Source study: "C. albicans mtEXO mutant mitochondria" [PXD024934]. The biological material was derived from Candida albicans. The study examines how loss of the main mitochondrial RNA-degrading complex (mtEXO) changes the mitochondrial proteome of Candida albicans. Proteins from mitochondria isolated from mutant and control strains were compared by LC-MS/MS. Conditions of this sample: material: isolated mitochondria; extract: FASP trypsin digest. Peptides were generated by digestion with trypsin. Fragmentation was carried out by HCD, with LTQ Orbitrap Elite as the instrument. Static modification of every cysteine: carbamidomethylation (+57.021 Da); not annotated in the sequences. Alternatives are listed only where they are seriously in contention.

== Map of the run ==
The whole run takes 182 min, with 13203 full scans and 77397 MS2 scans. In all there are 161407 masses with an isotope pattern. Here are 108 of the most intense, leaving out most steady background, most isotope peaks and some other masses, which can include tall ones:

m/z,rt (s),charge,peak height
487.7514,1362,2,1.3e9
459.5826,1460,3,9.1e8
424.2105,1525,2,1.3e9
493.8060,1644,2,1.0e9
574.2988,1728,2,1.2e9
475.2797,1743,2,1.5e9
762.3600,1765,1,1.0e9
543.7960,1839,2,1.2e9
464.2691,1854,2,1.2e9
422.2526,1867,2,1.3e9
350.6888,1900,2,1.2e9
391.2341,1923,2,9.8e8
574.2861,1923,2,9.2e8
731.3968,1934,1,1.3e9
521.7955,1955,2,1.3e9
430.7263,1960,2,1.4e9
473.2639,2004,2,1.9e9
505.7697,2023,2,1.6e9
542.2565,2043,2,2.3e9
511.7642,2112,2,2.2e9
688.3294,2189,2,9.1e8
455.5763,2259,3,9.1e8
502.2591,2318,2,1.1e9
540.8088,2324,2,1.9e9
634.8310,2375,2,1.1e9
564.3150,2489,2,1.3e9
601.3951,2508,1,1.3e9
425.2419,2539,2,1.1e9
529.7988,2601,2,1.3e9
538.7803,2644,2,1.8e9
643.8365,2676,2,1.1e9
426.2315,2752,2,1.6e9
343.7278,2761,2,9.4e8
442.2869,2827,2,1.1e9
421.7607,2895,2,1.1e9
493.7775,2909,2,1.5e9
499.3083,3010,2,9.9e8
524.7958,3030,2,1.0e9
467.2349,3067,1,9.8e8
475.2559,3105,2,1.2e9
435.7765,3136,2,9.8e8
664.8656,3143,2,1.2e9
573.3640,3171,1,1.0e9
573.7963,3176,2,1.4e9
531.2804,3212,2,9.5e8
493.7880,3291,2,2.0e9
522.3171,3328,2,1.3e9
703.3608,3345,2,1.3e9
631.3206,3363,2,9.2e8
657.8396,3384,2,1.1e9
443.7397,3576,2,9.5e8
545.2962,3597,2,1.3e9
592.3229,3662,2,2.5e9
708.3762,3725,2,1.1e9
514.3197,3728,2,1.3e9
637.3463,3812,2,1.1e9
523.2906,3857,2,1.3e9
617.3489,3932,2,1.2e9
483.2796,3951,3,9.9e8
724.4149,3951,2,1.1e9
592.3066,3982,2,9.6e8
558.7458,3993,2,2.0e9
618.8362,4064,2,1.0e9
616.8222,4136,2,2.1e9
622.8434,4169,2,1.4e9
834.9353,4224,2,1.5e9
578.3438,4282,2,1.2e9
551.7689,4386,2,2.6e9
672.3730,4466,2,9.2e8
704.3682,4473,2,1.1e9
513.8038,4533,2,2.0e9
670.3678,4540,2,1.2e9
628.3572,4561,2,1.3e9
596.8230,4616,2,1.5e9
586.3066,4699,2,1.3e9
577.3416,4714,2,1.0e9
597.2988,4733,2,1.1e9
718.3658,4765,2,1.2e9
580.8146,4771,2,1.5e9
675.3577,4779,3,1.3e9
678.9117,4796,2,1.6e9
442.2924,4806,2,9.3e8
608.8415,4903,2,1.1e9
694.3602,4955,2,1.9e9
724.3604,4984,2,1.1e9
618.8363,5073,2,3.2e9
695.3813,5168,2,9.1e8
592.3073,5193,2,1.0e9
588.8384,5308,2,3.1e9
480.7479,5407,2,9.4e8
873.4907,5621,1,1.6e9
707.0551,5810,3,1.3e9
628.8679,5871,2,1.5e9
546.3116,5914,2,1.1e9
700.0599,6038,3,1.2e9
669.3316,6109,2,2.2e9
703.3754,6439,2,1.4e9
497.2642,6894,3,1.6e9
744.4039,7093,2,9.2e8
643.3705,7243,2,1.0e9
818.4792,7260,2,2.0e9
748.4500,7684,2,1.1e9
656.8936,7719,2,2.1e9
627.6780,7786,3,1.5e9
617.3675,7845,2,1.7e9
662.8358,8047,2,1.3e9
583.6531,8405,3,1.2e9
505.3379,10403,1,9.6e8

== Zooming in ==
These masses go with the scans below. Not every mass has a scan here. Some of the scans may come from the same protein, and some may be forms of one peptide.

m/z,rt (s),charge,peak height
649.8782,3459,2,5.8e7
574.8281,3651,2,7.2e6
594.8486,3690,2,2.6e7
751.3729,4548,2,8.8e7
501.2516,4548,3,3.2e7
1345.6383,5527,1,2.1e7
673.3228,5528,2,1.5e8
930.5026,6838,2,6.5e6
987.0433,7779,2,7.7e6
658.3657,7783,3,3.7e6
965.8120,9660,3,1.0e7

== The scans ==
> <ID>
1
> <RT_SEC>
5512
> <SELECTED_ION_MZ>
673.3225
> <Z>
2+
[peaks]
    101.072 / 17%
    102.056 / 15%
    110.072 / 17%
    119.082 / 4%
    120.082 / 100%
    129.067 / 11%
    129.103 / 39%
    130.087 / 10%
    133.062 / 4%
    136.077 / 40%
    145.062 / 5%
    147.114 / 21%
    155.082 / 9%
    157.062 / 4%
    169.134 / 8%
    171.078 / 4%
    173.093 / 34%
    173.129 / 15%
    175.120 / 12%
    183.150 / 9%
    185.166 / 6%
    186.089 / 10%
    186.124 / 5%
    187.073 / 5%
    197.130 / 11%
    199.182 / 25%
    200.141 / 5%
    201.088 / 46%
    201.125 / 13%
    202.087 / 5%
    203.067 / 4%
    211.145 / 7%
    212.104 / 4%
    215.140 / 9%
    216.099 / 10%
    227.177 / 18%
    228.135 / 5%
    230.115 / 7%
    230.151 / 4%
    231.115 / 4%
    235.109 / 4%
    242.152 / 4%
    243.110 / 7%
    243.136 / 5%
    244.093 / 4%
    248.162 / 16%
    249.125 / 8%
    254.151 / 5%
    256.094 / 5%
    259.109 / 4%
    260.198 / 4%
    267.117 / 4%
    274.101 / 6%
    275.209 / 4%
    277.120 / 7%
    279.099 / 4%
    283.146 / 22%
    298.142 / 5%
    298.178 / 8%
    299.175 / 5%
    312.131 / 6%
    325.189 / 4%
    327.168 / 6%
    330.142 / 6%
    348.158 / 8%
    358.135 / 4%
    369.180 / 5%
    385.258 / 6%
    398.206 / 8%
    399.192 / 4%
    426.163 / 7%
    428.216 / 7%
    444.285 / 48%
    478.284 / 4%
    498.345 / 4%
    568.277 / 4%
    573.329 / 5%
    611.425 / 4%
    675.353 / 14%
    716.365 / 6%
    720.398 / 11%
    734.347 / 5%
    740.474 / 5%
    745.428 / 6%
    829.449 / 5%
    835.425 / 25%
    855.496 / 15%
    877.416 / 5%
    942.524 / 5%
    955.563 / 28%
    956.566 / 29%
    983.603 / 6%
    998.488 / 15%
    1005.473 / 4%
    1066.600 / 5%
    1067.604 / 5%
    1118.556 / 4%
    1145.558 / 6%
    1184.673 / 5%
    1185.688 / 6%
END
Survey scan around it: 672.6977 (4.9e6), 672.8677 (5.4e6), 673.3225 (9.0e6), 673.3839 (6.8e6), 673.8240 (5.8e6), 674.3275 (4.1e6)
Peptide call: AEFYDFEPVTK
Conf.: 99%
Source protein: Uncharacterized protein (NUO3, A0A1D8PPB2)
Assignments:
m/z 147.114: y1
m/z 248.162: y2
m/z 444.285: y4
m/z 573.329: y5
m/z 720.398: y6
m/z 835.425: y7
m/z 998.488: y8
m/z 1145.558: y9
m/z 201.088: b2
m/z 348.158: b3
m/z 129.103: y1-H2O
m/z 130.087: y1-NH3
m/z 230.151: y2-H2O
m/z 173.093: a2
m/z 298.178: internal PVT
m/z 102.056: imm(E)
m/z 120.082: imm(F)
m/z 136.077: imm(Y)

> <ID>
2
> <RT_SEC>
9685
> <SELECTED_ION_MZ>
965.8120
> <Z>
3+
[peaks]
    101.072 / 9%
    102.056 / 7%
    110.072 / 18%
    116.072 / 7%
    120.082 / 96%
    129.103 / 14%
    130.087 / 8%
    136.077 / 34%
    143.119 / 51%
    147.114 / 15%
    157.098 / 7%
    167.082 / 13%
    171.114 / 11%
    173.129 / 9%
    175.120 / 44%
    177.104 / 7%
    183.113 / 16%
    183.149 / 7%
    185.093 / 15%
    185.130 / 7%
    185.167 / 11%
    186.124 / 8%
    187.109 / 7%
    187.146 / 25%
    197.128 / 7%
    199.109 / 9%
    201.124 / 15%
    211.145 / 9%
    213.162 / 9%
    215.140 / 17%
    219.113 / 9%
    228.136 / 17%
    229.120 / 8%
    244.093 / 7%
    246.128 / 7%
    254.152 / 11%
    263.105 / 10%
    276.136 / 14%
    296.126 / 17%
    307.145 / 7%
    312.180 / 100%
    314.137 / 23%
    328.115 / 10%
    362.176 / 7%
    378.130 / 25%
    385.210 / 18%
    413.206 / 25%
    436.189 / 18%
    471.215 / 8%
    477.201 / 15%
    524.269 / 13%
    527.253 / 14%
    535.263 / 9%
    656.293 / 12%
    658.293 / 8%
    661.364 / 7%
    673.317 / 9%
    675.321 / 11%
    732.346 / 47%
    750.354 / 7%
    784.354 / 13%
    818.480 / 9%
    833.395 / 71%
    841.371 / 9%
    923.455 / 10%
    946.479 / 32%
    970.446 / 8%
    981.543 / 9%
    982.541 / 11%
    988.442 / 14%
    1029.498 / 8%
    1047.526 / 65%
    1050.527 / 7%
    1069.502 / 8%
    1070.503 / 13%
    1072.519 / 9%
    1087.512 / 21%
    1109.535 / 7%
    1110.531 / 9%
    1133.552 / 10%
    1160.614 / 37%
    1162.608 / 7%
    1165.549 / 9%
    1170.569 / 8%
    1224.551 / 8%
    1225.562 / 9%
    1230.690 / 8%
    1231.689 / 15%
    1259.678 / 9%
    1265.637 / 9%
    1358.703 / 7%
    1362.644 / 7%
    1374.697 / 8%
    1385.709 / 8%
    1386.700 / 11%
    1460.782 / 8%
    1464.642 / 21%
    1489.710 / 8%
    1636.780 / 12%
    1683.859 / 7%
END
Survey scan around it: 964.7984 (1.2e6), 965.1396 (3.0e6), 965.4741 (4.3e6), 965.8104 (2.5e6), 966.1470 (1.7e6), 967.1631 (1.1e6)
Peptide call: no peptide assigned
Part of the spectrum fits: AVPSEVNEQGFVFDDVITITGTFDHR (3+), giving b2 171.114, y1 175.120, y2 312.180, y5 675.321, y6 732.346, y7 833.395, y8 946.479, y9 1047.526, y11 1259.678, y12 1374.697

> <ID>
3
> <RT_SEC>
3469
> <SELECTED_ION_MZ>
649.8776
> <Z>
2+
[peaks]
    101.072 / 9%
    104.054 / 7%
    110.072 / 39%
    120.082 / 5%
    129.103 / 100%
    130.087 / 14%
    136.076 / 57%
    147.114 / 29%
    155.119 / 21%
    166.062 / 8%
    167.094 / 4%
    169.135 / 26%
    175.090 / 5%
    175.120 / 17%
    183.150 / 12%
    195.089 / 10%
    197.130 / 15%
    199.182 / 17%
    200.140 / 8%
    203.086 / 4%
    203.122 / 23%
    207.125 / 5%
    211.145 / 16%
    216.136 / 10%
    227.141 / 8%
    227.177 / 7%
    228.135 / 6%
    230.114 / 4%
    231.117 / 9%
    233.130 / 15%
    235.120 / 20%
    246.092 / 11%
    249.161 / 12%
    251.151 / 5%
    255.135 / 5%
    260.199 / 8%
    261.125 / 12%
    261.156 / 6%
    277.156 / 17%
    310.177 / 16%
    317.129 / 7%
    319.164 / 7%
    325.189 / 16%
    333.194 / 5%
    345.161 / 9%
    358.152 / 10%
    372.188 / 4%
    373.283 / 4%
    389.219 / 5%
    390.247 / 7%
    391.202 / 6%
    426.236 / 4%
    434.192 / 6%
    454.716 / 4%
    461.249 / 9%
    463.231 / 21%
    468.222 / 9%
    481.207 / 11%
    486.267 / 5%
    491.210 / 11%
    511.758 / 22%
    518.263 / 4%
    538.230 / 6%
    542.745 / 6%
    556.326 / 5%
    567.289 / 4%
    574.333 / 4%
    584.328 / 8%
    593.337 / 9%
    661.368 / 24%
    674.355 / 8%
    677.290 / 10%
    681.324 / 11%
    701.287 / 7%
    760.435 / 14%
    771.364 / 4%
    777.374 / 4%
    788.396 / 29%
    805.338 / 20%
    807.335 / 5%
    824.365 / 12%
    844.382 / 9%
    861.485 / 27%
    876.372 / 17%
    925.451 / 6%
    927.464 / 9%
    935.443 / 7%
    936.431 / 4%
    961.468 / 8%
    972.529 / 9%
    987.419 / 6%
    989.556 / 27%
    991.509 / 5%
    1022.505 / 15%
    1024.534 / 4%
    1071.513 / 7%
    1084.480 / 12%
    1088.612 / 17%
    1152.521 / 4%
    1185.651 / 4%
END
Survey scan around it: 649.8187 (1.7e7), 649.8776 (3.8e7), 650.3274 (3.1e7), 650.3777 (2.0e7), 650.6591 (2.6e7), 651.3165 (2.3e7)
Peptide call: IPVQTVSISAQR
Conf.: 99%
Source protein: Small ribosomal subunit protein eS17 (RPS17B, A0A1D8PEY9)
Assignments:
m/z 175.120: y1
m/z 461.249: y4
m/z 574.333: y5
m/z 661.368: y6
m/z 760.435: y7
m/z 861.485: y8
m/z 1088.612: y10
m/z 593.337: y11²⁺
m/z 211.145: b2
m/z 556.326: y5-H2O
m/z 486.267: y9-H2O²⁺
m/z 584.328: y11-H2O²⁺
m/z 183.150: a2
m/z 101.072: imm(Q)
Further peaks fit a co-eluting peptide: LLYGHLDDPHNQEIER (3+), giving b2 227.177, y5 674.355, y6 788.396, y7 925.451, b8 927.464, y8 1022.505

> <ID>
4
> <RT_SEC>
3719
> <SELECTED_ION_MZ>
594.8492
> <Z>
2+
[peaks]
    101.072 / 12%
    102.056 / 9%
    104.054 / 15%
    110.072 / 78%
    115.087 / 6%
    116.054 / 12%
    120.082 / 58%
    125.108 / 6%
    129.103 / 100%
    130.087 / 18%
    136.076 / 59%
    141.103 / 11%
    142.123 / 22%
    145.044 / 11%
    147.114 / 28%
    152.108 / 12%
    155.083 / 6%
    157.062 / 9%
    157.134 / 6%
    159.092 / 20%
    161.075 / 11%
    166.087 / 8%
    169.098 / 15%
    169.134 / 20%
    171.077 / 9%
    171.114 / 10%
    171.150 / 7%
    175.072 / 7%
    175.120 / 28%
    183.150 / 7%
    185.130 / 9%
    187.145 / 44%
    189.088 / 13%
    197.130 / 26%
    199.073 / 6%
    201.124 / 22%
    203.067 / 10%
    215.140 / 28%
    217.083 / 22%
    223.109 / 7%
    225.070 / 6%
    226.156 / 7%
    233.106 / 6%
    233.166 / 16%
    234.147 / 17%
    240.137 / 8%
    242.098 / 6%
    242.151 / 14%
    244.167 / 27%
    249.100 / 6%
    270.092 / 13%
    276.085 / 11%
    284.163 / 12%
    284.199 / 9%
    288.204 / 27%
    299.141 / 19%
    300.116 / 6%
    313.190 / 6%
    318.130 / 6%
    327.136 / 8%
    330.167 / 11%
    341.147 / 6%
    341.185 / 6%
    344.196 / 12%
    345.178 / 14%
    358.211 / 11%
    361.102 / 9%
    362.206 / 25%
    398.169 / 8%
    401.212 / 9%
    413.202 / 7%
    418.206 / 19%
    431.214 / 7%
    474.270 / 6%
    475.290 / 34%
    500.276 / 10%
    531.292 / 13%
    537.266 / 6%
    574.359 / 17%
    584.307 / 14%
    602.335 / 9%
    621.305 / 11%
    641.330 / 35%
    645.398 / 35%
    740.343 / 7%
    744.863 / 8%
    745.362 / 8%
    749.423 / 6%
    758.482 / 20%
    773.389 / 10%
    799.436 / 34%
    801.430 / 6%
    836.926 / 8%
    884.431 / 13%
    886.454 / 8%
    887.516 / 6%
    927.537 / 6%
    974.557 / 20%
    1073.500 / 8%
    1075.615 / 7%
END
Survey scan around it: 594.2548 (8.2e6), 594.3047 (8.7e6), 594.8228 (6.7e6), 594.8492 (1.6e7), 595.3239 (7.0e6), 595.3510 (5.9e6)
Peptide call: LTSEIAVIQSK
Conf.: 99%
Source protein: Small ribosomal subunit protein eS17 (RPS17B, A0A1D8PEY9)
Assignments:
m/z 147.114: y1
m/z 234.147: y2
m/z 362.206: y3
m/z 475.290: y4
m/z 574.359: y5
m/z 645.398: y6
m/z 758.482: y7
m/z 974.557: y9
m/z 1075.615: y10
m/z 215.140: b2
m/z 431.214: b4
m/z 129.103: y1-H2O
m/z 130.087: y1-NH3
m/z 344.196: y3-H2O
m/z 345.178: y3-NH3
m/z 197.130: b2-H2O
m/z 284.163: b3-H2O
m/z 413.202: b4-H2O
m/z 187.145: a2
m/z 284.199: internal IAV
m/z 318.130: internal TSE
m/z 330.167: internal SEI
m/z 101.072: imm(Q)
m/z 102.056: imm(E)

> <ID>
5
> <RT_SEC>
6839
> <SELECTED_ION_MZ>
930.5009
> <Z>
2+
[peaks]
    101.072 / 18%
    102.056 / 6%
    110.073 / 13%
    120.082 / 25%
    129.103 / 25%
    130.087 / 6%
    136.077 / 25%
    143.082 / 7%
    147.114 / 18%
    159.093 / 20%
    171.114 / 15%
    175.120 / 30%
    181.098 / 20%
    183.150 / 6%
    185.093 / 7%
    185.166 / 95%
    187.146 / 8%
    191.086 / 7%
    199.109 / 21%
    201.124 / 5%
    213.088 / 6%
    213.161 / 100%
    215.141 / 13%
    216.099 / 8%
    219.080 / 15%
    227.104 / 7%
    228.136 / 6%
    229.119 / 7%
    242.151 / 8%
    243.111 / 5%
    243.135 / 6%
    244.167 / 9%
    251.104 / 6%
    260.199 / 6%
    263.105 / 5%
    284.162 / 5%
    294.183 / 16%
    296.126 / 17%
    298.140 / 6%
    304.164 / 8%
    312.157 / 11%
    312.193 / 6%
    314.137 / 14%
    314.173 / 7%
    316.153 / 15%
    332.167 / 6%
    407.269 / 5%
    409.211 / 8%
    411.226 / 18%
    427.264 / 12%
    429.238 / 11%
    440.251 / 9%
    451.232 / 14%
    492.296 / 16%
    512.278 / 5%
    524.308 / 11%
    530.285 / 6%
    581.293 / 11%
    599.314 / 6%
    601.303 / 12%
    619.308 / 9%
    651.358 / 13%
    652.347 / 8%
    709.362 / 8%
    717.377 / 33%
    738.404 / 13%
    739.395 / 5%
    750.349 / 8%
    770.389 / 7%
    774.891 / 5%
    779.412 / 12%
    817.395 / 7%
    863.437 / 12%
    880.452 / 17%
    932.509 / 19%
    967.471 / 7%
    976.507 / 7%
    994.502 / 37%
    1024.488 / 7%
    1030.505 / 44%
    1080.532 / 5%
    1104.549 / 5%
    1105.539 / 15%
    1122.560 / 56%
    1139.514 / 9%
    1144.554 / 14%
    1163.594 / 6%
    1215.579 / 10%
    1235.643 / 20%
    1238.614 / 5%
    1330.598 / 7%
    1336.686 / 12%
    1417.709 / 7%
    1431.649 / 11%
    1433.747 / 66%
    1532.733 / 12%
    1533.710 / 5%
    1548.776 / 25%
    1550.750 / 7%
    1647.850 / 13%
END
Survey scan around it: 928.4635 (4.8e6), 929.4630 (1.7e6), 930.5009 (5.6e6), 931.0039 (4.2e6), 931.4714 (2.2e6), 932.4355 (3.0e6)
Peptide call: LVVDPTIQNTQSLFER
Conf.: 99%
Source protein: Uncharacterized protein (NUO3, A0A1D8PPB2)
Assignments:
m/z 175.120: y1
m/z 304.164: y2
m/z 451.232: y3
m/z 779.412: y6
m/z 880.452: y7
m/z 994.502: y8
m/z 1122.560: y9
m/z 1235.643: y10
m/z 1336.686: y11
m/z 1433.747: y12
m/z 717.377: y12²⁺
m/z 1548.776: y13
m/z 774.891: y13²⁺
m/z 1647.850: y14
m/z 213.161: b2
m/z 524.308: b5
m/z 863.437: y7-NH3
m/z 1104.549: y9-H2O
m/z 1105.539: y9-NH3
m/z 185.166: a2
m/z 171.114: internal PT-CO
m/z 181.098: internal PT-H2O
m/z 185.093: internal DP-CO
m/z 187.146: internal TI-CO
m/z 199.109: internal PT
m/z 201.124: internal SL
m/z 213.088: internal DP
m/z 215.141: internal TI
m/z 216.099: internal NT
m/z 242.151: internal IQ
m/z 243.111: internal QN
m/z 294.183: internal PTI-H2O
m/z 296.126: internal DPT-H2O
m/z 312.157: internal VDP
m/z 312.193: internal PTI
m/z 314.137: internal DPT
m/z 314.173: internal VVD
m/z 411.226: internal VVDP
m/z 440.251: internal PTIQ
m/z 101.072: imm(Q)
m/z 102.056: imm(E)
m/z 120.082: imm(F)

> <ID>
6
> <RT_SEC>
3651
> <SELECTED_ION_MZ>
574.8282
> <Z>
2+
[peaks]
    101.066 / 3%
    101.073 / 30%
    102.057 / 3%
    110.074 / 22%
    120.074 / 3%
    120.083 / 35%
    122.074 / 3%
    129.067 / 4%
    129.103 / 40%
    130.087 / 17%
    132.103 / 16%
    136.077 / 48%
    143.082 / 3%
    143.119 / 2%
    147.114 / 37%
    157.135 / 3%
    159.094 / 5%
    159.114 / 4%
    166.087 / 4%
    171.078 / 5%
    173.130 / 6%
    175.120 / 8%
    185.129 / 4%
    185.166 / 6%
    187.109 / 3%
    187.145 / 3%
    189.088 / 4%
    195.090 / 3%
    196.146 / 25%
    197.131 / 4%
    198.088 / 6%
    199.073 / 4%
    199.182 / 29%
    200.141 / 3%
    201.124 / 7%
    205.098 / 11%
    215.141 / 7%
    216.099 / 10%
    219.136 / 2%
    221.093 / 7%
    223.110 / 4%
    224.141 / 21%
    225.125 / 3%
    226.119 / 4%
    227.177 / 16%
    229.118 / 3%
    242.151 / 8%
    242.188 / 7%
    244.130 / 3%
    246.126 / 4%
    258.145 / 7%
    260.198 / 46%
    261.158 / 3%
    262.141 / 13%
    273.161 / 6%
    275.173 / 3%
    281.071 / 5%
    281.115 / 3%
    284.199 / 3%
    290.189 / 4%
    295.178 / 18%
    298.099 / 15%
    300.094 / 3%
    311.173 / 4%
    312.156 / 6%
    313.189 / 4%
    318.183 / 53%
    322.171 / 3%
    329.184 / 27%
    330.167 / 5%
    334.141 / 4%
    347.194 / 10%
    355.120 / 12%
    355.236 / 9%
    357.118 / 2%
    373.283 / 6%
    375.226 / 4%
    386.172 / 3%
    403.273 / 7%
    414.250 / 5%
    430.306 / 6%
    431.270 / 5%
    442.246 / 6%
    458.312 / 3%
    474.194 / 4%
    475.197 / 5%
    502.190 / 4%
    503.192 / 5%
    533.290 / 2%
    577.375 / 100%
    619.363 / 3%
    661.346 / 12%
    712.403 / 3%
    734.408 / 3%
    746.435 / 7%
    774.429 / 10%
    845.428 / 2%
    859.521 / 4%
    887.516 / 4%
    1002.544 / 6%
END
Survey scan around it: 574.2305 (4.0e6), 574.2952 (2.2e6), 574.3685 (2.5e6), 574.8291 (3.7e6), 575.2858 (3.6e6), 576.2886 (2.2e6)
Peptide call: RGAFTQLLDK
Conf.: 90%
Source protein: Uncharacterized protein (NUO3, A0A1D8PPB2)
Assignments:
m/z 147.114: y1
m/z 262.141: y2
m/z 375.226: y3
m/z 533.290: b5
m/z 661.346: b6
m/z 774.429: b7
m/z 887.516: b8
m/z 1002.544: b9
m/z 129.103: y1-H2O
m/z 130.087: y1-NH3
m/z 244.130: y2-H2O
m/z 322.171: b6-H2O²⁺
m/z 746.435: a7
m/z 859.521: a8
m/z 120.083: imm(F)

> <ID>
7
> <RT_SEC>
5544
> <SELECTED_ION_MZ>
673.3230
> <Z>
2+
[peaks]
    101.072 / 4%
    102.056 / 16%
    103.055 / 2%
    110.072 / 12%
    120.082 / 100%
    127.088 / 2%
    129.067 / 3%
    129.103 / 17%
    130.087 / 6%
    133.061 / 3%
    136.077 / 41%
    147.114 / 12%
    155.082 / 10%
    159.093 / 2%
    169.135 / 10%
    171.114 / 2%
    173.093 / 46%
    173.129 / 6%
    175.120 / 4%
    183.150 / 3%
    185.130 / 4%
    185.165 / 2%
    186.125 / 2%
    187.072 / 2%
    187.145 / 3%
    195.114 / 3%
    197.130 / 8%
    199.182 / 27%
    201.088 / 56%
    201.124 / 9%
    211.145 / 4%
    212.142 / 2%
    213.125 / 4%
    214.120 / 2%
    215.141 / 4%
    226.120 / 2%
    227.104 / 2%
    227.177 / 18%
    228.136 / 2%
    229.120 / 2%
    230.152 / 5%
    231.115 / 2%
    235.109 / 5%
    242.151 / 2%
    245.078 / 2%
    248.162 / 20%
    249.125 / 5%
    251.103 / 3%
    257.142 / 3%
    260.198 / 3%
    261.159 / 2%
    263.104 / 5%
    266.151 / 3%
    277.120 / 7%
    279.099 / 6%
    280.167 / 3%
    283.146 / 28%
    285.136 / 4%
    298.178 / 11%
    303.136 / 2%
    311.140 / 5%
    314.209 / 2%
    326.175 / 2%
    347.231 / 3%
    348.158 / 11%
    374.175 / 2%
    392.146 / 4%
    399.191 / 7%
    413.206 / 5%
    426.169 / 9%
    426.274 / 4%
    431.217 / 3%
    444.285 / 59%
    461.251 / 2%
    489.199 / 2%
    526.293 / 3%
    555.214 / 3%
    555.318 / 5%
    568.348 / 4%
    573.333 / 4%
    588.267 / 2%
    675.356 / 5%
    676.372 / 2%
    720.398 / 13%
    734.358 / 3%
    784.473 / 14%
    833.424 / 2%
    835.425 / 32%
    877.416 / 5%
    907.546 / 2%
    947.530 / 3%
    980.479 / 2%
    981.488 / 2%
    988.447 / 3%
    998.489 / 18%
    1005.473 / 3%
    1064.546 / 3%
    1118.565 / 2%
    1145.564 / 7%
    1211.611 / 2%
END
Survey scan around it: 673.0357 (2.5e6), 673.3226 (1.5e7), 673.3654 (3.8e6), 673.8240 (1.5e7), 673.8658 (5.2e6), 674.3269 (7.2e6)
Same precursor as scan 1. Shared peaks include scan 1's y1, y2, y4, y5, y6, y7, y8 and y9.
Peptide call: AEFYDFEPVTK
Conf.: 99%
Source protein: Uncharacterized protein (NUO3, A0A1D8PPB2)
Assignments:
m/z 147.114: y1
m/z 248.162: y2
m/z 347.231: y3
m/z 444.285: y4
m/z 573.333: y5
m/z 720.398: y6
m/z 835.425: y7
m/z 998.489: y8
m/z 1145.564: y9
m/z 201.088: b2
m/z 348.158: b3
m/z 129.103: y1-H2O
m/z 130.087: y1-NH3
m/z 230.152: y2-H2O
m/z 426.274: y4-H2O
m/z 555.318: y5-H2O
m/z 980.479: y8-H2O
m/z 173.093: a2
m/z 169.135: internal PV-CO
m/z 173.129: internal VT-CO
m/z 197.130: internal PV
m/z 201.124: internal VT
m/z 227.104: internal EP
m/z 235.109: internal DF-CO
m/z 249.125: internal EF-CO
m/z 251.103: internal YD-CO
m/z 263.104: internal DF
m/z 277.120: internal EF
m/z 279.099: internal YD
m/z 280.167: internal PVT-H2O
m/z 283.146: internal FY-CO
m/z 298.178: internal PVT
m/z 311.140: internal FY
m/z 326.175: internal EPV
m/z 374.175: internal FEP
m/z 392.146: internal DFE
m/z 426.169: internal FYD
m/z 489.199: internal DFEP
m/z 555.214: internal EFYD
m/z 102.056: imm(E)
m/z 120.082: imm(F)
m/z 136.077: imm(Y)
m/z 981.488: y8-H2O 13C

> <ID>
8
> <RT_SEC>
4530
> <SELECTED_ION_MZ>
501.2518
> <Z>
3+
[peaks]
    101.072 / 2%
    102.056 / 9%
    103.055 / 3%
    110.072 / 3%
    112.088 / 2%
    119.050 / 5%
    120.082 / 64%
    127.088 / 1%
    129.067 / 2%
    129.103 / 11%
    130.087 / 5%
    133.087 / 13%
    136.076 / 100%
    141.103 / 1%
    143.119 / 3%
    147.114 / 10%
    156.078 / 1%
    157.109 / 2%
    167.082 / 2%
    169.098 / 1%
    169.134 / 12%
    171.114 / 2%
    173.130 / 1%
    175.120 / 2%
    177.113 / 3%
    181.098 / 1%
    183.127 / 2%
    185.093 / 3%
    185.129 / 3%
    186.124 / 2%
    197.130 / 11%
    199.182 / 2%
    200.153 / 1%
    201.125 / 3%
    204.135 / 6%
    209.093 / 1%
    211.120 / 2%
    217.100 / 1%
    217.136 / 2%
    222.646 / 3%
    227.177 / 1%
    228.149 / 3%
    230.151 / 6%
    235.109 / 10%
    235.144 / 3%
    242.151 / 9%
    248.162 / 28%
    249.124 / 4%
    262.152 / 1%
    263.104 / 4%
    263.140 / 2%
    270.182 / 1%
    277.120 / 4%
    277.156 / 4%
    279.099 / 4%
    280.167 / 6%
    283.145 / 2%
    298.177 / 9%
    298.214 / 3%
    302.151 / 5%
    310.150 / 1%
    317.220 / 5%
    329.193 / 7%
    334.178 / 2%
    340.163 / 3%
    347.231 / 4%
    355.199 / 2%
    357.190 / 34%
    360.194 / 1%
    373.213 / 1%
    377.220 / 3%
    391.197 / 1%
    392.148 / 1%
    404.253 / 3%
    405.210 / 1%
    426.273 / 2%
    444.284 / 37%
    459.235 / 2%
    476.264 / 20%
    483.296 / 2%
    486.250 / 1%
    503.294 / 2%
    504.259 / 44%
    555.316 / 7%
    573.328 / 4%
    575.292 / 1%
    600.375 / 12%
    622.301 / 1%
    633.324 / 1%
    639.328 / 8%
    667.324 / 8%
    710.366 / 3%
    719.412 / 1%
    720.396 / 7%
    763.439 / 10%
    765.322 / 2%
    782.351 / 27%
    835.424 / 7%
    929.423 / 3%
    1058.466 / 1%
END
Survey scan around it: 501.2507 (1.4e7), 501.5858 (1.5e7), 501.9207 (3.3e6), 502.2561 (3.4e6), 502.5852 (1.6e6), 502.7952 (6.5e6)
Against scan 7, this peptide measures about 156.10 Da heavier. Shared peaks include scan 7's y1, y2, y3, y4, y5, y6 and y7. Shifted by that mass: that scan's b2 to 357.190 (b3 here), b3 to 504.259 (b4 here).
Peptide call: RAEFYDFEPVTK
Conf.: 99%
Source protein: Uncharacterized protein (NUO3, A0A1D8PPB2)
Assignments:
m/z 147.114: y1
m/z 248.162: y2
m/z 347.231: y3
m/z 444.284: y4
m/z 222.646: y4²⁺
m/z 573.328: y5
m/z 720.396: y6
m/z 835.424: y7
m/z 228.149: b2
m/z 357.190: b3
m/z 504.259: b4
m/z 667.324: b5
m/z 782.351: b6
m/z 929.423: b7
m/z 1058.466: b8
m/z 129.103: y1-H2O
m/z 130.087: y1-NH3
m/z 230.151: y2-H2O
m/z 426.273: y4-H2O
m/z 555.316: y5-H2O
m/z 211.120: b2-NH3
m/z 340.163: b3-NH3
m/z 486.250: b4-H2O
m/z 765.322: b6-NH3
m/z 200.153: a2
m/z 329.193: a3
m/z 476.264: a4
m/z 639.328: a5
m/z 169.134: internal PV-CO
m/z 173.130: internal VT-CO
m/z 197.130: internal PV
m/z 201.125: internal VT
m/z 235.109: internal DF-CO
m/z 249.124: internal EF-CO
m/z 263.104: internal DF
m/z 277.120: internal EF
m/z 279.099: internal YD
m/z 280.167: internal PVT-H2O
m/z 298.177: internal PVT
m/z 392.148: internal DFE
m/z 102.056: imm(E)
m/z 112.088: imm(R-NH3)
m/z 120.082: imm(F)
m/z 136.076: imm(Y)

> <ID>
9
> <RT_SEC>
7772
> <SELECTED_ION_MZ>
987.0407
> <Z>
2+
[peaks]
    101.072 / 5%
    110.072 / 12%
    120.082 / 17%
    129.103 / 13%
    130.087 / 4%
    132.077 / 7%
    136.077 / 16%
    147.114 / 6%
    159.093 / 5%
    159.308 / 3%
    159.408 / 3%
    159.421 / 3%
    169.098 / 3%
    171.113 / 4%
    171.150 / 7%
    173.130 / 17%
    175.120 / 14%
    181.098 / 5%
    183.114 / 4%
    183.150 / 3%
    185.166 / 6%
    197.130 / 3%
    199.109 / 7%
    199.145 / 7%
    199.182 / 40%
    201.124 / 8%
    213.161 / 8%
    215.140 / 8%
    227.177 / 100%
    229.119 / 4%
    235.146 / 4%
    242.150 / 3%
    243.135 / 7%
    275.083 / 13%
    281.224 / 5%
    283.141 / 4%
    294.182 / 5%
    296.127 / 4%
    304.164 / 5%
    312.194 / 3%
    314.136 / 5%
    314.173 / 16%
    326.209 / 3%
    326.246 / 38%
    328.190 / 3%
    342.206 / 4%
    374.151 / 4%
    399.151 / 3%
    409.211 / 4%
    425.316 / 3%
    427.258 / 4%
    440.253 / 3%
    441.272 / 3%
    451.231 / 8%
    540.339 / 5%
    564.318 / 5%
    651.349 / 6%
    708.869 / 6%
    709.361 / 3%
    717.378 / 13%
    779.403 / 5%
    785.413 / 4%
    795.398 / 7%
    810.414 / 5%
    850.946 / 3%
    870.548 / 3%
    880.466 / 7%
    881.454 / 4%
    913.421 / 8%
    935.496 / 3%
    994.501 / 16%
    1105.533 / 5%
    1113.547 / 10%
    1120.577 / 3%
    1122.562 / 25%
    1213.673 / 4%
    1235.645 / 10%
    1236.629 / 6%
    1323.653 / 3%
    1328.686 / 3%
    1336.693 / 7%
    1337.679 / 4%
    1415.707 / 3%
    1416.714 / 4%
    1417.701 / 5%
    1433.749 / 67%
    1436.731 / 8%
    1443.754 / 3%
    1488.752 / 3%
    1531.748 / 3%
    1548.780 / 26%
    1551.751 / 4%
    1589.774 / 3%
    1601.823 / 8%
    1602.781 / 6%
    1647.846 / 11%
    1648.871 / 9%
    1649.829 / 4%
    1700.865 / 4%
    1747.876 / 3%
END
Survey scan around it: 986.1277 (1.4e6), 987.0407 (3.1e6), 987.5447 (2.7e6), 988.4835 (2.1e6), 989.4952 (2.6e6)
Compared with scan 5, this peptide measures about 113.08 Da heavier. Shared peaks include that scan's y8, y9, y10, y11, y12, y12²⁺, y13 and y14. Shifted by that mass: that scan's b2 to 326.246 (b3 here).
Peptide call: LLVVDPTIQNTQSLFER
Conf.: 99%
Source protein: Uncharacterized protein (NUO3, A0A1D8PPB2)
Assignments:
m/z 175.120: y1
m/z 304.164: y2
m/z 451.231: y3
m/z 564.318: y4
m/z 651.349: y5
m/z 779.403: y6
m/z 880.466: y7
m/z 994.501: y8
m/z 1122.562: y9
m/z 1235.645: y10
m/z 1336.693: y11
m/z 1433.749: y12
m/z 717.378: y12²⁺
m/z 1548.780: y13
m/z 1647.846: y14
m/z 227.177: b2
m/z 326.246: b3
m/z 425.316: b4
m/z 540.339: b5
m/z 1105.533: y9-NH3
m/z 1416.714: y12-NH3
m/z 708.869: y12-NH3²⁺
m/z 1531.748: y13-NH3
m/z 199.182: a2
m/z 171.113: internal PT-CO
m/z 171.150: internal VV-CO
m/z 173.130: internal SL-CO
m/z 181.098: internal PT-H2O
m/z 183.114: internal SL-H2O
m/z 185.166: internal LV-CO
m/z 197.130: internal TI-H2O
m/z 199.109: internal PT
m/z 199.145: internal VV
m/z 201.124: internal SL
m/z 213.161: internal LV
m/z 215.140: internal TI
m/z 242.150: internal IQ
m/z 294.182: internal PTI-H2O
m/z 296.127: internal DPT-H2O
m/z 312.194: internal PTI
m/z 314.136: internal DPT
m/z 314.173: internal VVD
m/z 427.258: internal LVVD
m/z 440.253: internal PTIQ
m/z 101.072: imm(Q)
m/z 120.082: imm(F)

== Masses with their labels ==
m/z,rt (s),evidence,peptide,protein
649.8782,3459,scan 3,IPVQTVSISAQR,RPS17B
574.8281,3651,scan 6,RGAFTQLLDK,NUO3
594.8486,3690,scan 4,LTSEIAVIQSK,RPS17B
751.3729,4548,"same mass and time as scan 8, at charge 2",RAEFYDFEPVTK,NUO3
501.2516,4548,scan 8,RAEFYDFEPVTK,NUO3
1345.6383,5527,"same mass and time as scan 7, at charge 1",AEFYDFEPVTK,NUO3
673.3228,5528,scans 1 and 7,AEFYDFEPVTK,NUO3
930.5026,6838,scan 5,LVVDPTIQNTQSLFER,NUO3
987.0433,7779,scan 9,LLVVDPTIQNTQSLFER,NUO3
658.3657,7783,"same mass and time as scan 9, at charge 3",LLVVDPTIQNTQSLFER,NUO3
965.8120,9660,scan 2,no label,-

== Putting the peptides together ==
- Scans 1, 5, 6, 7, 8 and 9: 5 peptides of Uncharacterized protein (NUO3, A0A1D8PPB2). These scans cover residues 50-66, 78-89 and 95-104 of its 110 residues.
- Scans 3 and 4: 2 peptides of Small ribosomal subunit protein eS17 (RPS17B, A0A1D8PEY9). These scans cover residues 34-44 and 117-128 of its 137 residues.